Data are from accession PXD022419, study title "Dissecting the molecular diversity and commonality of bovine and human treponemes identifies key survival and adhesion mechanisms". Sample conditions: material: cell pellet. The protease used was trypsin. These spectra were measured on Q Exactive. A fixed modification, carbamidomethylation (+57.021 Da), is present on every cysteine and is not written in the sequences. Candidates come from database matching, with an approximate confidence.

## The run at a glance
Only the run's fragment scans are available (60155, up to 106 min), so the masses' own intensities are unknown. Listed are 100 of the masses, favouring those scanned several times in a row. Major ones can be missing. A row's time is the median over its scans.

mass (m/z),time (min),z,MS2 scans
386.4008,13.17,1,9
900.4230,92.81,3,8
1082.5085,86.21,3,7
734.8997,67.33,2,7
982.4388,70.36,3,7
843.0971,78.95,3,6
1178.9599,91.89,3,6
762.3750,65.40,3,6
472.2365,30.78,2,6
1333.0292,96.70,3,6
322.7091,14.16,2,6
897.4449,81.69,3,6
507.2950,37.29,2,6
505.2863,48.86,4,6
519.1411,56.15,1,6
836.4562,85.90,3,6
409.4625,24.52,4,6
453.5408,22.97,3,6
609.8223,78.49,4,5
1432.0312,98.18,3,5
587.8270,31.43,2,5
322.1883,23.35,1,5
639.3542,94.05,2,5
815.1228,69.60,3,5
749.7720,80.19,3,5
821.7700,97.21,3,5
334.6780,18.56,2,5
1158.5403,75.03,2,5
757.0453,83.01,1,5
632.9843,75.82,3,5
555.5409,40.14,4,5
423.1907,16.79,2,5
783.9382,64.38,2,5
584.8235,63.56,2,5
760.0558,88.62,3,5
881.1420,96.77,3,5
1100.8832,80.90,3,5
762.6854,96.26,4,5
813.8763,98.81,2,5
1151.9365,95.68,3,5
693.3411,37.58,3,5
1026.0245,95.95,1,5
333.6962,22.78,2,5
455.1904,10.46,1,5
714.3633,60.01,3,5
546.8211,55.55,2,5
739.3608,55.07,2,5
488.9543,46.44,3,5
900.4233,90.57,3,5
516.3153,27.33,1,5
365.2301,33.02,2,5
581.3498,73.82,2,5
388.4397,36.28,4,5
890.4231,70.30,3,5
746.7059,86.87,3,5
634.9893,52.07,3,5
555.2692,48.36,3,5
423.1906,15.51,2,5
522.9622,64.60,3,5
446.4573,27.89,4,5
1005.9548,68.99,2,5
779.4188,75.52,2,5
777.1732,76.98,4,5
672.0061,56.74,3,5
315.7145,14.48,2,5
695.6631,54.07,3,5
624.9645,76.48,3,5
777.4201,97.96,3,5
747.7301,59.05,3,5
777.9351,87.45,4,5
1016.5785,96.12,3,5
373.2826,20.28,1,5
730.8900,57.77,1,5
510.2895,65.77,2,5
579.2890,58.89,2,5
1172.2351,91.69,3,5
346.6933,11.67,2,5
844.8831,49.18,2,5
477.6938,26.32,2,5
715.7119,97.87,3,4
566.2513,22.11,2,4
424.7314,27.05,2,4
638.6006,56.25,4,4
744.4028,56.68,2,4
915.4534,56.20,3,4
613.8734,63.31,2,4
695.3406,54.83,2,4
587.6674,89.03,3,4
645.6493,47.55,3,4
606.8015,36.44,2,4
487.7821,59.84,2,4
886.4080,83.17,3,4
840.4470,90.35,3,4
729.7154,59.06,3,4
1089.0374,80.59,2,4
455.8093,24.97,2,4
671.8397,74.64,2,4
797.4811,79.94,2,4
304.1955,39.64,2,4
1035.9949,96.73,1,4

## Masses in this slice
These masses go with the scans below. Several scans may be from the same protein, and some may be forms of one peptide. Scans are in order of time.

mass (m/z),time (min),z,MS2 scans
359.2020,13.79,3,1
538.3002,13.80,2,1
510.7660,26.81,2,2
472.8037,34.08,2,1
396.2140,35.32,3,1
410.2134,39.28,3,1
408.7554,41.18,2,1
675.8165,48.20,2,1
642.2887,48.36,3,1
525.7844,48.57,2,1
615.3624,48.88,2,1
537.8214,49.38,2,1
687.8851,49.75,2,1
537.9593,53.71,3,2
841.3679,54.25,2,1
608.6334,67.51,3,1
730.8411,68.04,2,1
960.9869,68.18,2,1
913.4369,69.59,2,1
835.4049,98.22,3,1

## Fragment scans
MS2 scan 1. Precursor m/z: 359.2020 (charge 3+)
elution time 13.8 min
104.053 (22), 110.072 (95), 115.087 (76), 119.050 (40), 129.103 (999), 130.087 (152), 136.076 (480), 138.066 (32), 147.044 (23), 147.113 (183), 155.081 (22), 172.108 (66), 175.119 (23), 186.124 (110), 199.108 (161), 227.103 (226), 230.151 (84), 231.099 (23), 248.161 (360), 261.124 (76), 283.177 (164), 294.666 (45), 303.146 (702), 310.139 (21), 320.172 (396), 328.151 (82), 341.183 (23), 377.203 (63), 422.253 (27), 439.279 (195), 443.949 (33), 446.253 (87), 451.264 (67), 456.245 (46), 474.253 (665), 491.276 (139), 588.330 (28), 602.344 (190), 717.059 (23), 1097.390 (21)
Matched peaks:
147.113 → y(1) +K
248.161 → y(2) +T
377.203 → y(3) +E
320.172 → b(2) +YR
474.253 → b(4) +PG
602.344 → b(5) +K
129.103 → y(1)-H2O
130.087 → y(1)-NH3
230.151 → y(2)-H2O
456.245 → y(4)-H2O
303.146 → b(2)-NH3
446.253 → a(4)
155.081 → int PG
186.124 → int GK
199.108 → int PE-CO
227.103 → int PE
231.099 → int ET
283.177 → int PGK
310.139 → int PET-H2O
328.151 → int PET
439.279 → int RPGK
136.076 → imm Y
Proposed peptide: YRPGKPETK - secure, 99%

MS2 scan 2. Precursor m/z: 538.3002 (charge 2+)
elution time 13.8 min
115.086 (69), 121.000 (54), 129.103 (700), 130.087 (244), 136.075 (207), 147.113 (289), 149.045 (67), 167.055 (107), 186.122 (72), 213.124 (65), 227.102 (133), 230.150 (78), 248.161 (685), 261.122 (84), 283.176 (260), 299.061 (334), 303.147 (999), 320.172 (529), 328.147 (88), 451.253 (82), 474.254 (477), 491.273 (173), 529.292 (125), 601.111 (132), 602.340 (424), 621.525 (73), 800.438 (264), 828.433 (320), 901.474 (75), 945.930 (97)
The same neutral mass as scan 1, in a different charge state and at about the same time. Shared peaks include that scan's b(2), b(5), y(1) and y(2).
Matched peaks:
147.113 → y(1) +K
248.161 → y(2) +T
320.172 → b(2) +YR
602.340 → b(5) +PGK
828.433 → b(7) +PE
129.103 → y(1)-H2O
130.087 → y(1)-NH3
230.150 → y(2)-H2O
303.147 → b(2)-NH3
800.438 → a(7)
529.292 → parent-H2O(2+)
186.122 → int GK
227.102 → int PE
283.176 → int PGK
136.075 → imm Y
Proposed peptide: YRPGKPETK - secure, 99%

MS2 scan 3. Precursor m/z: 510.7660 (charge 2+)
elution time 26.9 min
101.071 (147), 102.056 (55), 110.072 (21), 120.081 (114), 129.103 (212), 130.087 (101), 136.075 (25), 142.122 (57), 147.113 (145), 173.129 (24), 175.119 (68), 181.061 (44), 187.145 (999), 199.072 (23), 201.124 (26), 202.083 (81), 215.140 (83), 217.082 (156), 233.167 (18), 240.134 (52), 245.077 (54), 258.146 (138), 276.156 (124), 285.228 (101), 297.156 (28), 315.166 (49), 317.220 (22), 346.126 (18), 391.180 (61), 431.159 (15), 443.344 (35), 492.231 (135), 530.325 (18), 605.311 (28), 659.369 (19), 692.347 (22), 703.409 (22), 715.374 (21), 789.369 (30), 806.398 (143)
Matched peaks:
147.113 → y(1) +K
276.156 → y(2) +E
391.180 → y(3) +D
492.231 → y(4) +T
605.311 → y(5) +I
692.347 → y(6) +S
806.398 → y(7) +N
215.140 → b(2) +TL
129.103 → y(1)-H2O
130.087 → y(1)-NH3
258.146 → y(2)-H2O
789.369 → y(7)-NH3
187.145 → a(2)
173.129 → int SI-CO
199.072 → int TD-H2O
201.124 → int SI
202.083 → int NS
217.082 → int TD
245.077 → int DE
297.156 → int LNS-H2O
315.166 → int LNS
346.126 → int TDE
102.056 → imm E
Proposed peptide: TLNSITDEK - secure, 99%

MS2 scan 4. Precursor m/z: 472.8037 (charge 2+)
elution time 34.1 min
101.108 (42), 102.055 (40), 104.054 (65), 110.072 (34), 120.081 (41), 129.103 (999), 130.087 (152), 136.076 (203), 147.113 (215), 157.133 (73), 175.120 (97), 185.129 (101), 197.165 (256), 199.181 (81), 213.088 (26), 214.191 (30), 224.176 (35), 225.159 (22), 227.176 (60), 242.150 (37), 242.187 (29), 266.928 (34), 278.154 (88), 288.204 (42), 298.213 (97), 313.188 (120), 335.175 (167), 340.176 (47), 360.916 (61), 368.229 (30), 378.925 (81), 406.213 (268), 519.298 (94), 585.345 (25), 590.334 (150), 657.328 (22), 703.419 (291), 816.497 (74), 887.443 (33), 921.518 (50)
Matched peaks:
147.113 → y(1) +K
278.154 → y(2) +M
335.175 → y(3) +G
406.213 → y(4) +A
519.298 → y(5) +I
590.334 → y(6) +A
703.419 → y(7) +I
816.497 → y(8) +I
242.187 → b(2) +KI
129.103 → y(1)-H2O
130.087 → y(1)-NH3
224.176 → b(2)-H2O
225.159 → b(2)-NH3
101.108 → a(1)
214.191 → a(2)
242.150 → int IAG
298.213 → int IIA
313.188 → int AIAG
104.054 → imm M
Proposed peptide: KIIAIAGMK - secure, 99%

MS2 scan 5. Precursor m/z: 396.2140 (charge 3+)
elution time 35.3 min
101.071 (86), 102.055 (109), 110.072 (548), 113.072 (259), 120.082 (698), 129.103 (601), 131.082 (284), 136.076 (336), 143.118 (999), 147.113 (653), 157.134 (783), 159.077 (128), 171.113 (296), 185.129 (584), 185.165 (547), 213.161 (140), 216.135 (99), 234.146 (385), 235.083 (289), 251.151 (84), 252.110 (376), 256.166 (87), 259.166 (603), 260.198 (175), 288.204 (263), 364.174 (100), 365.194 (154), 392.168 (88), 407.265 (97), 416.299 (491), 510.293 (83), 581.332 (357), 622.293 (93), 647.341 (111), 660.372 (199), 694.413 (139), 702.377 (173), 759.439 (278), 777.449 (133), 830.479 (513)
Matched peaks:
147.113 → y(1) +K
260.198 → y(2) +L
407.265 → y(3) +F
777.449 → y(6) +IQE
159.077 → b(2) +GT
129.103 → y(1)-H2O
647.341 → y(5)-NH3
759.439 → y(6)-H2O
392.168 → b(4)-H2O
131.082 → a(2)
365.194 → int NHI
101.071 → imm Q
102.055 → imm E
110.072 → imm H
120.082 → imm F
Proposed peptide: GTNHIQEFLK - secure, 99%

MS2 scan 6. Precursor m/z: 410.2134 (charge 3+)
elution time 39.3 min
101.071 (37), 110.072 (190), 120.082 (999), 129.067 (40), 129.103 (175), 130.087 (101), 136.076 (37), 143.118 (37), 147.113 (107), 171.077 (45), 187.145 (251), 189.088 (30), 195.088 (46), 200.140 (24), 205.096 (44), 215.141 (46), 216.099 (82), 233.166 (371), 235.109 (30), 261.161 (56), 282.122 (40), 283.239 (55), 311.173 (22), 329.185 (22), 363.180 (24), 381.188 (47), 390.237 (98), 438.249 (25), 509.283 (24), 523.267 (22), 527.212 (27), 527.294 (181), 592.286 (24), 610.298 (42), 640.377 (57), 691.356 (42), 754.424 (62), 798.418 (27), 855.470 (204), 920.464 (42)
Matched peaks:
147.113 → y(1) +K
798.418 → y(6)
215.141 → b(2) +TL
129.103 → y(1)-H2O
130.087 → y(1)-NH3
187.145 → a(2)
120.082 → imm F
Proposed peptide: TLTDFDNFKK - probable, 90%
Likely interfering peptide: LFITNIHGSVK (3+, m/z 410.24): b(2) 261.161, y(4) 390.237, y(5) 527.294, y(6) 640.377, y(7) 754.424, y(8) 855.470

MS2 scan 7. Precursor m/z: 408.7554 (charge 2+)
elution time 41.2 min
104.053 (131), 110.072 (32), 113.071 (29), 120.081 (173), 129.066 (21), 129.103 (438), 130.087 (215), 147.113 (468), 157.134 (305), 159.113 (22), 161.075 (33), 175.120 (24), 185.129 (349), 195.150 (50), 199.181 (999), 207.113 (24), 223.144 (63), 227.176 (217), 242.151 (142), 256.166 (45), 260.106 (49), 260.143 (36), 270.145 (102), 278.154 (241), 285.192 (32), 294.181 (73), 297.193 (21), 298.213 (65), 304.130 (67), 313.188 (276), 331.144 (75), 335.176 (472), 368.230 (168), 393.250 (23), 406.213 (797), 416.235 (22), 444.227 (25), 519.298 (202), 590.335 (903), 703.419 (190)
Compared with scan 4, this peptide measures about 128.10 Da lighter. Recurring here: scan 4's y(1), y(2), y(3), y(4), y(5), y(6) and y(7).
Matched peaks:
147.113 → y(1) +K
278.154 → y(2) +M
335.176 → y(3) +G
406.213 → y(4) +A
519.298 → y(5) +I
590.335 → y(6) +A
703.419 → y(7) +I
227.176 → b(2) +II
298.213 → b(3) +A
129.103 → y(1)-H2O
130.087 → y(1)-NH3
260.143 → y(2)-H2O
199.181 → a(2)
129.066 → int AG
157.134 → int IA-CO
185.129 → int IA
242.151 → int IAG
256.166 → int AIA
260.106 → int AGM
313.188 → int AIAG
104.053 → imm M
Proposed peptide: IIAIAGMK - secure, 99%

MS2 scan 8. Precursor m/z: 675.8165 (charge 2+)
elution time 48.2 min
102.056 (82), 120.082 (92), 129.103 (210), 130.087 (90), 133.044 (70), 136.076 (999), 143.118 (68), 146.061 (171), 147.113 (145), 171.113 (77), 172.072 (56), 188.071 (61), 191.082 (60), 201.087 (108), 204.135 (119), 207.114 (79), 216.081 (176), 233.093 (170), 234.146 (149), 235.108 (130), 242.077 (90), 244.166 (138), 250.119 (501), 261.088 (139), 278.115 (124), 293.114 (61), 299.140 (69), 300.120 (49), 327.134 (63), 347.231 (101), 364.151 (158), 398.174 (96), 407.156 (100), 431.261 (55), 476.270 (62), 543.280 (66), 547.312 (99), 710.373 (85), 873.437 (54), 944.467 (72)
Matched peaks:
147.113 → y(1) +K
234.146 → y(2) +S
347.231 → y(3) +L
476.270 → y(4) +E
547.312 → y(5) +A
710.373 → y(6) +Y
873.437 → y(7) +Y
944.467 → y(8) +A
278.115 → b(2) +NY
407.156 → b(3) +E
129.103 → y(1)-H2O
130.087 → y(1)-NH3
261.088 → b(2)-NH3
250.119 → a(2)
201.087 → int EA
207.114 → int AY-CO
235.108 → int AY
293.114 → int YE
299.140 → int YY-CO
327.134 → int YY
364.151 → int YEA
398.174 → int AYY
102.056 → imm E
136.076 → imm Y
Proposed peptide: NYEAYYAELSK - secure, 99%

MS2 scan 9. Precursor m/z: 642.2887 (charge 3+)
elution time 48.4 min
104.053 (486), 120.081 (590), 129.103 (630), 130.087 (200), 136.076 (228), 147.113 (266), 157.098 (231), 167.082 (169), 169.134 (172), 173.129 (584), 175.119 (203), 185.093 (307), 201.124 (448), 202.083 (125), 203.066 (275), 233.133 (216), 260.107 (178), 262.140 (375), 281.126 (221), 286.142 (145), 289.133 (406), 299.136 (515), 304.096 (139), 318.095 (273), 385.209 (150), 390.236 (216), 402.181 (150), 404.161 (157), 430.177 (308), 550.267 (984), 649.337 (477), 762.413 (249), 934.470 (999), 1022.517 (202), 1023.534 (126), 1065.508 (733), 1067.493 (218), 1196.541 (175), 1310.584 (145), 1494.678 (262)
Matched peaks:
147.113 → y(1) +K
262.140 → y(2) +D
390.236 → y(3) +K
550.267 → y(4) +C
649.337 → y(5) +V
762.413 → y(6) +I
934.470 → y(8) +GD
1065.508 → y(9) +M
1196.541 → y(10) +M
1310.584 → y(11) +N
1494.678 → y(13) +PS
201.124 → b(2) +IS
129.103 → y(1)-H2O
130.087 → y(1)-NH3
173.129 → a(2)
157.098 → int PS-CO
167.082 → int PS-H2O
185.093 → int PS
202.083 → int SN
203.066 → int SD
260.107 → int VC
281.126 → int PSN-H2O
286.142 → int GDI
289.133 → int CK
299.136 → int PSN
304.096 → int MGD
318.095 → int SDD
385.209 → int GDIV
404.161 → int CKD
430.177 → int PSNM
104.053 → imm M
Proposed peptide: ISDDPSNMMGDIVCKDK - secure, 99%

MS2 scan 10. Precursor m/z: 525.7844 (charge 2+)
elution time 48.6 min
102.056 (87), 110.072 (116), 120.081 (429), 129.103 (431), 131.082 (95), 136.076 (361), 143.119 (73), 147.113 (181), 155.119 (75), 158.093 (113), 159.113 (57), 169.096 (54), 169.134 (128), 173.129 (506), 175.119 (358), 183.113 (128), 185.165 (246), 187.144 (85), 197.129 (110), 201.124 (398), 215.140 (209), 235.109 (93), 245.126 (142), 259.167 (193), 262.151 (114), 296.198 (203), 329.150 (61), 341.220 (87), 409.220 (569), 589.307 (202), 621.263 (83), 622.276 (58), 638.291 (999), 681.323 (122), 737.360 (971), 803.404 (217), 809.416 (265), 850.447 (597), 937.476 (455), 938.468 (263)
Matched peaks:
175.119 → y(1) +R
262.151 → y(2) +S
409.220 → y(3) +F
638.291 → y(5) +ND
737.360 → y(6) +V
850.447 → y(7) +L
937.476 → y(8) +S
201.124 → b(2) +LS
158.093 → y(1)-NH3
245.126 → y(2)-NH3
621.263 → y(5)-NH3
183.113 → b(2)-H2O
296.198 → b(3)-H2O
173.129 → a(2)
235.109 → int FS
120.081 → imm F
Proposed peptide: LSLVNDFSR - probable, 85%; alternatively ISLVNDFSR - outside chance, 15%

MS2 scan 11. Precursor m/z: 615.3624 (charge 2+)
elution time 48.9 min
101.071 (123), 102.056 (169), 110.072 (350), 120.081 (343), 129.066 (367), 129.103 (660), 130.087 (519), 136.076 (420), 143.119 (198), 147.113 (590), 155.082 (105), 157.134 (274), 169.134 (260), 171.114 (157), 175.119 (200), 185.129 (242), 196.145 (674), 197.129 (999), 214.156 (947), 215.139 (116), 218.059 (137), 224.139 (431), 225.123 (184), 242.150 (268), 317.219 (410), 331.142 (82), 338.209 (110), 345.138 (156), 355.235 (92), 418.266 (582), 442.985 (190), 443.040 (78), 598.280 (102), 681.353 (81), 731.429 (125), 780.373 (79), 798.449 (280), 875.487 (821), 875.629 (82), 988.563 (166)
Matched peaks:
147.113 → y(1) +K
317.219 → y(3) +GI
418.266 → y(4) +T
731.429 → y(7) +EAI
875.487 → y(9) +GS
988.563 → y(10) +L
242.150 → b(2) +QL
355.235 → b(3) +L
129.103 → y(1)-H2O
130.087 → y(1)-NH3
224.139 → b(2)-H2O
225.123 → b(2)-NH3
338.209 → b(3)-NH3
681.353 → b(7)-H2O
101.071 → a(1)
214.156 → a(2)
143.119 → int LG-CO
157.134 → int AI-CO
171.114 → int LG
185.129 → int AI
197.129 → int IT-H2O
215.139 → int IT
345.138 → int GSEA
102.056 → imm E
Proposed peptide: QLLGSEAITGIK - secure, 99%

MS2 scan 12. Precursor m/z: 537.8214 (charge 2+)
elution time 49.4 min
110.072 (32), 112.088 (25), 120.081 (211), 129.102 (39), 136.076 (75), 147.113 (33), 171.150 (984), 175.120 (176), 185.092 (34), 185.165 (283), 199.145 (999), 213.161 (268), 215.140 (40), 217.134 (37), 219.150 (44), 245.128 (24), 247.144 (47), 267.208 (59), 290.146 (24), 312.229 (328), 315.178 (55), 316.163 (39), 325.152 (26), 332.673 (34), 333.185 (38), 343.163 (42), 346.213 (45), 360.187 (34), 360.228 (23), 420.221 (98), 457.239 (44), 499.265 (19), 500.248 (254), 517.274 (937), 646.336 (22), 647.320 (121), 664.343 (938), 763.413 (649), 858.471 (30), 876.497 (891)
Matched peaks:
175.120 → y(1) +R
333.185 → y(3) +GT
420.221 → y(4) +S
517.274 → y(5) +P
664.343 → y(6) +F
332.673 → y(6)(2+)
763.413 → y(7) +V
876.497 → y(8) +L
199.145 → b(2) +VV
312.229 → b(3) +L
315.178 → y(3)-H2O
316.163 → y(3)-NH3
499.265 → y(5)-H2O
500.248 → y(5)-NH3
646.336 → y(6)-H2O
647.320 → y(6)-NH3
171.150 → a(2)
185.092 → int PS
185.165 → int VL-CO
213.161 → int VL
217.134 → int FP-CO
219.150 → int VF-CO
245.128 → int FP
247.144 → int VF
343.163 → int PSGT
360.228 → int LVF
112.088 → imm R-NH3
120.081 → imm F
Proposed peptide: VVLVFPSGTR - secure, 99%

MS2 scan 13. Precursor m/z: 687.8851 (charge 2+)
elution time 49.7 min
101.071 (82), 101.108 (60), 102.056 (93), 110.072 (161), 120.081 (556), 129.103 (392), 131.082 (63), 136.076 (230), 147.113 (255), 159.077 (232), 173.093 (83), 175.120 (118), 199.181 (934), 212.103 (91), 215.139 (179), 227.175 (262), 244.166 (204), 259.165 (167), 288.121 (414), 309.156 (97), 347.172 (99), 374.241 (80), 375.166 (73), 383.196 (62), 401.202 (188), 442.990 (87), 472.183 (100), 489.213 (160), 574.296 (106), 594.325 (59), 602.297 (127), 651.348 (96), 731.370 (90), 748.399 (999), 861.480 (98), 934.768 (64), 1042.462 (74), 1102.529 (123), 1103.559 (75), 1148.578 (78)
Matched peaks:
147.113 → y(1) +K
374.241 → y(3) +NL
594.325 → y(5) +GY
651.348 → y(6) +G
748.399 → y(7) +P
861.480 → y(8) +I
227.175 → b(2) +II
129.103 → y(1)-H2O
731.370 → y(7)-NH3
199.181 → a(2)
131.082 → int TG-CO
159.077 → int TG
212.103 → int PGG
215.139 → int IT
288.121 → int TGE
375.166 → int PGGY
401.202 → int ITGE
489.213 → int PGGYN
602.297 → int PGGYNL
101.108 → imm K
102.056 → imm E
136.076 → imm Y
Proposed peptide: IITGEIPGGYNLK - secure, 99%

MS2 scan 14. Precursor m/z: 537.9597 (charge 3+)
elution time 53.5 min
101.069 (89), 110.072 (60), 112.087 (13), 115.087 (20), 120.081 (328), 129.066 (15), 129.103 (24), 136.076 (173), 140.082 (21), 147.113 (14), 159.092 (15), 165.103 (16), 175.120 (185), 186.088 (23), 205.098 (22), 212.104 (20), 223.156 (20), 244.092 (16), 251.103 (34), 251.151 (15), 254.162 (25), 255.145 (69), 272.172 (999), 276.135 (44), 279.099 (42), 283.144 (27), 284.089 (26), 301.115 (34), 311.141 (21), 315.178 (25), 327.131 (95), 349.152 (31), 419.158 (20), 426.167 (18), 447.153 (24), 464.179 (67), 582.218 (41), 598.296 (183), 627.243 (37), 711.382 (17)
Matched peaks:
147.113 → y(1) +K
251.151 → b(2) +HI
129.103 → y(1)-H2O
223.156 → a(2)
110.072 → imm H
Proposed peptide: HIDATITAAEILSEK - uncertain, 45%
Likely interfering peptide: YGQDYFQIPNDPR (3+, m/z 538.25): y(1) 175.120, y(2) 272.172, b(3) 349.152, b(4) 464.179, y(5) 598.296, b(5) 627.243, y(6) 711.382

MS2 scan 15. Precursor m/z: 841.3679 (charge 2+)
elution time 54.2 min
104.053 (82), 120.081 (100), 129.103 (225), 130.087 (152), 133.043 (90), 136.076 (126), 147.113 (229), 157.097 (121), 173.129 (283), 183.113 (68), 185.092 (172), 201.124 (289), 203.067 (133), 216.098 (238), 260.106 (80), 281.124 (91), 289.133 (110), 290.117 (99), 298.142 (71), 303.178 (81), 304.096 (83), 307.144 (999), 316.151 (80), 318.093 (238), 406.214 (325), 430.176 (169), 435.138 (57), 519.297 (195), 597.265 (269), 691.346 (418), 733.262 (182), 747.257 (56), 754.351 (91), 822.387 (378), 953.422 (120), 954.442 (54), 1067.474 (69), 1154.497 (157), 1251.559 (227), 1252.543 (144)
Relative to scan 9, the neutral mass is about 243.12 Da lighter. Shared peaks include that scan's b(2) and y(1). Shifted by that mass: scan 9's y(4) to 307.144 (y(2) here), y(5) to 406.214 (y(3) here), y(6) to 519.297 (y(4) here), y(8) to 691.346 (y(6) here), y(9) to 822.387 (y(7) here).
Matched peaks:
147.113 → y(1) +K
307.144 → y(2) +C
406.214 → y(3) +V
519.297 → y(4) +I
691.346 → y(6) +GD
822.387 → y(7) +M
953.422 → y(8) +M
1067.474 → y(9) +N
1154.497 → y(10) +S
1251.559 → y(11) +P
201.124 → b(2) +IS
316.151 → b(3) +D
129.103 → y(1)-H2O
130.087 → y(1)-NH3
289.133 → y(2)-H2O
290.117 → y(2)-NH3
183.113 → b(2)-H2O
298.142 → b(3)-H2O
173.129 → a(2)
157.097 → int PS-CO
185.092 → int PS
203.067 → int SD
260.106 → int VC
304.096 → int MGD
318.093 → int SDD
430.176 → int PSNM
435.138 → int MMGD
104.053 → imm M
133.043 → imm C(cam)
Proposed peptide: ISDDPSNMMGDIVCK - secure, 99%

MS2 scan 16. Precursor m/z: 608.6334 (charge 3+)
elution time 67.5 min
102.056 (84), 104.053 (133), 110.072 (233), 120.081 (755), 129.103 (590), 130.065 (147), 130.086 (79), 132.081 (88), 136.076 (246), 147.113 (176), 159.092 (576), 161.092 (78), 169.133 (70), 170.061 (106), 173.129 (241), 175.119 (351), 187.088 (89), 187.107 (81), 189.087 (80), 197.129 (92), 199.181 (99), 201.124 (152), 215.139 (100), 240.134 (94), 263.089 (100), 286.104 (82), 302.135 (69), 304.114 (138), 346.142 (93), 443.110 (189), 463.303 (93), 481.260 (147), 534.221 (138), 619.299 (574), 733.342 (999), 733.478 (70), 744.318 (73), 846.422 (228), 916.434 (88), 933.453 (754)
Matched peaks:
175.119 → y(1) +R
619.299 → y(5)
733.342 → y(6) +N
846.422 → y(7) +I
933.453 → y(8) +S
189.087 → b(2) +TS
304.114 → b(3) +D
534.221 → b(5) +VM
916.434 → y(8)-NH3
286.104 → b(3)-H2O
161.092 → a(2)
173.129 → int IS-CO
201.124 → int IS
263.089 → int MM
302.135 → int SDV
346.142 → int DVM
104.053 → imm M
Proposed peptide: TSDVMMLISINGNCLR - secure, 99%

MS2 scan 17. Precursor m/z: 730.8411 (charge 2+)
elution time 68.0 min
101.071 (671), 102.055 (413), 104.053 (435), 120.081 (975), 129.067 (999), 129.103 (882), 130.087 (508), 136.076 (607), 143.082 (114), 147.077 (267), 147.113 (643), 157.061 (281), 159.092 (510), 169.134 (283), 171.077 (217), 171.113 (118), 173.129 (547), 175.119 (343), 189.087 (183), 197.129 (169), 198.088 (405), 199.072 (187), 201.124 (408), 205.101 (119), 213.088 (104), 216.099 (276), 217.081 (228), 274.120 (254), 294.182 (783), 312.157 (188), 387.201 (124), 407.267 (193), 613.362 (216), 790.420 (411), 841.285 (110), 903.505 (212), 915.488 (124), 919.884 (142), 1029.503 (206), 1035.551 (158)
Matched peaks:
147.113 → y(1) +K
294.182 → y(2) +F
407.267 → y(3) +I
1029.503 → y(8)
129.067 → b(2) +GA
216.099 → b(3) +S
129.103 → y(1)-H2O
130.087 → y(1)-NH3
198.088 → b(3)-H2O
101.071 → a(2)
189.087 → int SE-CO
199.072 → int SE-H2O
217.081 → int SE
274.120 → int SW
387.201 → int SWI
102.055 → imm E
120.081 → imm F
159.092 → imm W
Proposed peptide: GASSEDSFSWIFK - secure, 99%

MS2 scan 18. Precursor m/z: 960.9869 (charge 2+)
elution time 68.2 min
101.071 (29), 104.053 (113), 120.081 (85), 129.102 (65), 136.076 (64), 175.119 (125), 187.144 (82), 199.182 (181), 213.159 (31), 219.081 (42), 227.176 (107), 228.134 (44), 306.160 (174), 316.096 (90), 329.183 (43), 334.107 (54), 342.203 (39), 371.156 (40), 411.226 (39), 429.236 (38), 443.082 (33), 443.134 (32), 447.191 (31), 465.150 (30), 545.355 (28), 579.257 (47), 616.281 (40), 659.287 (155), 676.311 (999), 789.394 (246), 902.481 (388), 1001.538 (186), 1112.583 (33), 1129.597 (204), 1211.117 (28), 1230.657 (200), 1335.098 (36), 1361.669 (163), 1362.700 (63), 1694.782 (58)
Matched peaks:
175.119 → y(1) +R
306.160 → y(2) +M
579.257 → y(5) +GSE
676.311 → y(6) +P
789.394 → y(7) +L
902.481 → y(8) +L
1001.538 → y(9) +V
1129.597 → y(10) +Q
1230.657 → y(11) +T
1694.782 → y(15)
227.176 → b(2) +II
342.203 → b(3) +D
429.236 → b(4) +S
659.287 → y(6)-NH3
1112.583 → y(10)-NH3
411.226 → b(4)-H2O
199.182 → a(2)
213.159 → int VL
219.081 → int SM
228.134 → int QV
316.096 → int DSM-H2O
329.183 → int TQV
334.107 → int DSM
371.156 → int PGSE
447.191 → int IDSM
465.150 → int DSMM
101.071 → imm Q
104.053 → imm M
Proposed peptide: IIDSMMTQVLLPGSEMR - secure, 99%

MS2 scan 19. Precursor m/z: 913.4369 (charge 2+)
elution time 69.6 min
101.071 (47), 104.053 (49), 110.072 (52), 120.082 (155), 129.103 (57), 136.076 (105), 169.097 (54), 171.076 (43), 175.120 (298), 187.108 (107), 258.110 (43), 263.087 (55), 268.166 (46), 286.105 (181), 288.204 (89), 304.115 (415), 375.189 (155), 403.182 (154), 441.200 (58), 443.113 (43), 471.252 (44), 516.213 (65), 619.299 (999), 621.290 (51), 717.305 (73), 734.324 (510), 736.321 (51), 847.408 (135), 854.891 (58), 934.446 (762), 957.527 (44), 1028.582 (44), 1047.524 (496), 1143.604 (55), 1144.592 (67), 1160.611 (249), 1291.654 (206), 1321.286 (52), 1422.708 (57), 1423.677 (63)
Matched peaks:
175.120 → y(1) +R
288.204 → y(2) +L
619.299 → y(5) +GNC
1423.677 → y(12)
304.115 → b(3) +TSD
403.182 → b(4) +V
171.076 → b(2)-H2O
286.105 → b(3)-H2O
516.213 → b(5)-H2O
375.189 → a(4)
104.053 → imm M
Proposed peptide: TSDVMM[Oxidation]LVSINGNCLR - probable, 85%

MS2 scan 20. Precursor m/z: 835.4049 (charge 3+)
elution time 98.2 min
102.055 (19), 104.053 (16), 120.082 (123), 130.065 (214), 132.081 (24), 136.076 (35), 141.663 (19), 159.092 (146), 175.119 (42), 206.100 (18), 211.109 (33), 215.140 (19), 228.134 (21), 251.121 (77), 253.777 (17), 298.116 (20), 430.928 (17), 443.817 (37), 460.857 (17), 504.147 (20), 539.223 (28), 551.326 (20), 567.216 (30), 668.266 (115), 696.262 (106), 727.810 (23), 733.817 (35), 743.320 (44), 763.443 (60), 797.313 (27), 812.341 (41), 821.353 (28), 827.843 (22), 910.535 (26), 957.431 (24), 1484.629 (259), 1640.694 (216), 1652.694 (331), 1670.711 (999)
Matched peaks: no ion series assigned
Proposed peptide: unidentified

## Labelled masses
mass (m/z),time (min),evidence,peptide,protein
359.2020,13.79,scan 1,YRPGKPETK,1-acyl-sn-glycerol-3-phosphate acyltransferase (A0A0B7GYV1)
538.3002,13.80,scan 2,YRPGKPETK,1-acyl-sn-glycerol-3-phosphate acyltransferase (A0A0B7GYV1)
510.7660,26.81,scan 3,TLNSITDEK,1-acyl-sn-glycerol-3-phosphate acyltransferase (A0A0B7GYV1)
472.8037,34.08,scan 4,KIIAIAGMK,1-acyl-sn-glycerol-3-phosphate acyltransferase (A0A0B7GYV1)
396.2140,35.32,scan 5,GTNHIQEFLK,1-acyl-sn-glycerol-3-phosphate acyltransferase (A0A0B7GYV1)
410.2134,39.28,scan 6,TLTDFDNFKK,GntR family transcriptional regulator (A0AAF1DBE7)
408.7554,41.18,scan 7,IIAIAGMK,1-acyl-sn-glycerol-3-phosphate acyltransferase (A0A0B7GYV1)
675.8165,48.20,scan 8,NYEAYYAELSK,GntR family transcriptional regulator (A0AAF1DBE7)
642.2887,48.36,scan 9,ISDDPSNMMGDIVCKDK,1-acyl-sn-glycerol-3-phosphate acyltransferase (A0A0B7GYV1)
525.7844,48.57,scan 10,LSLVNDFSR,Threonine/serine exporter family protein (A0A0B7GXK3)
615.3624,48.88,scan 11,QLLGSEAITGIK,Threonine/serine exporter family protein (A0A0B7GXK3)
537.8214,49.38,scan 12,VVLVFPSGTR,1-acyl-sn-glycerol-3-phosphate acyltransferase (A0A0B7GYV1)
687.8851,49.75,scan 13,IITGEIPGGYNLK,GntR family transcriptional regulator (A0AAF1DBE7)
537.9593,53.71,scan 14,HIDATITAAEILSEK (only a guess),"dacA, if the peptide is right"
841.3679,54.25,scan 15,ISDDPSNMMGDIVCK,1-acyl-sn-glycerol-3-phosphate acyltransferase (A0A0B7GYV1)
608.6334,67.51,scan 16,TSDVMMLISINGNCLR,1-acyl-sn-glycerol-3-phosphate acyltransferase (A0A0B7GYV1)
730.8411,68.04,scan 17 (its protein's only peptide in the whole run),GASSEDSFSWIFK,LPS-assembly protein LptD (A0AAE6IWV9) (rests on one peptide)
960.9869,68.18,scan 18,IIDSMMTQVLLPGSEMR,1-acyl-sn-glycerol-3-phosphate acyltransferase (A0A0B7GYV1)
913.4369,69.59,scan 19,TSDVMM[Oxidation]LVSINGNCLR,a variant or close relative of 1-acyl-sn-glycerol-3-phosphate acyltransferase (A0A0B7GYV1)
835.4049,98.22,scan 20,unknown,-

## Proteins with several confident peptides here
- Scans 1, 2, 3, 4, 5, 7, 9, 12, 15, 16, 18 and 19: 11 peptides of 1-acyl-sn-glycerol-3-phosphate acyltransferase (FUT82_00990, A0A0B7GYV1, Treponema phagedenis) or of its close relatives.
- Scans 6, 8 and 13: 3 peptides of GntR family transcriptional regulator (FUT82_00940, A0AAF1DBE7, Treponema phagedenis). These scans cover residues 41-53 and 181-201 of its 211 residues.
- Scans 10 and 11: 2 peptides of Threonine/serine exporter family protein (FUT82_14035, A0A0B7GXK3, Treponema phagedenis). These scans cover residues 80-88 and 94-105 of its 418 residues.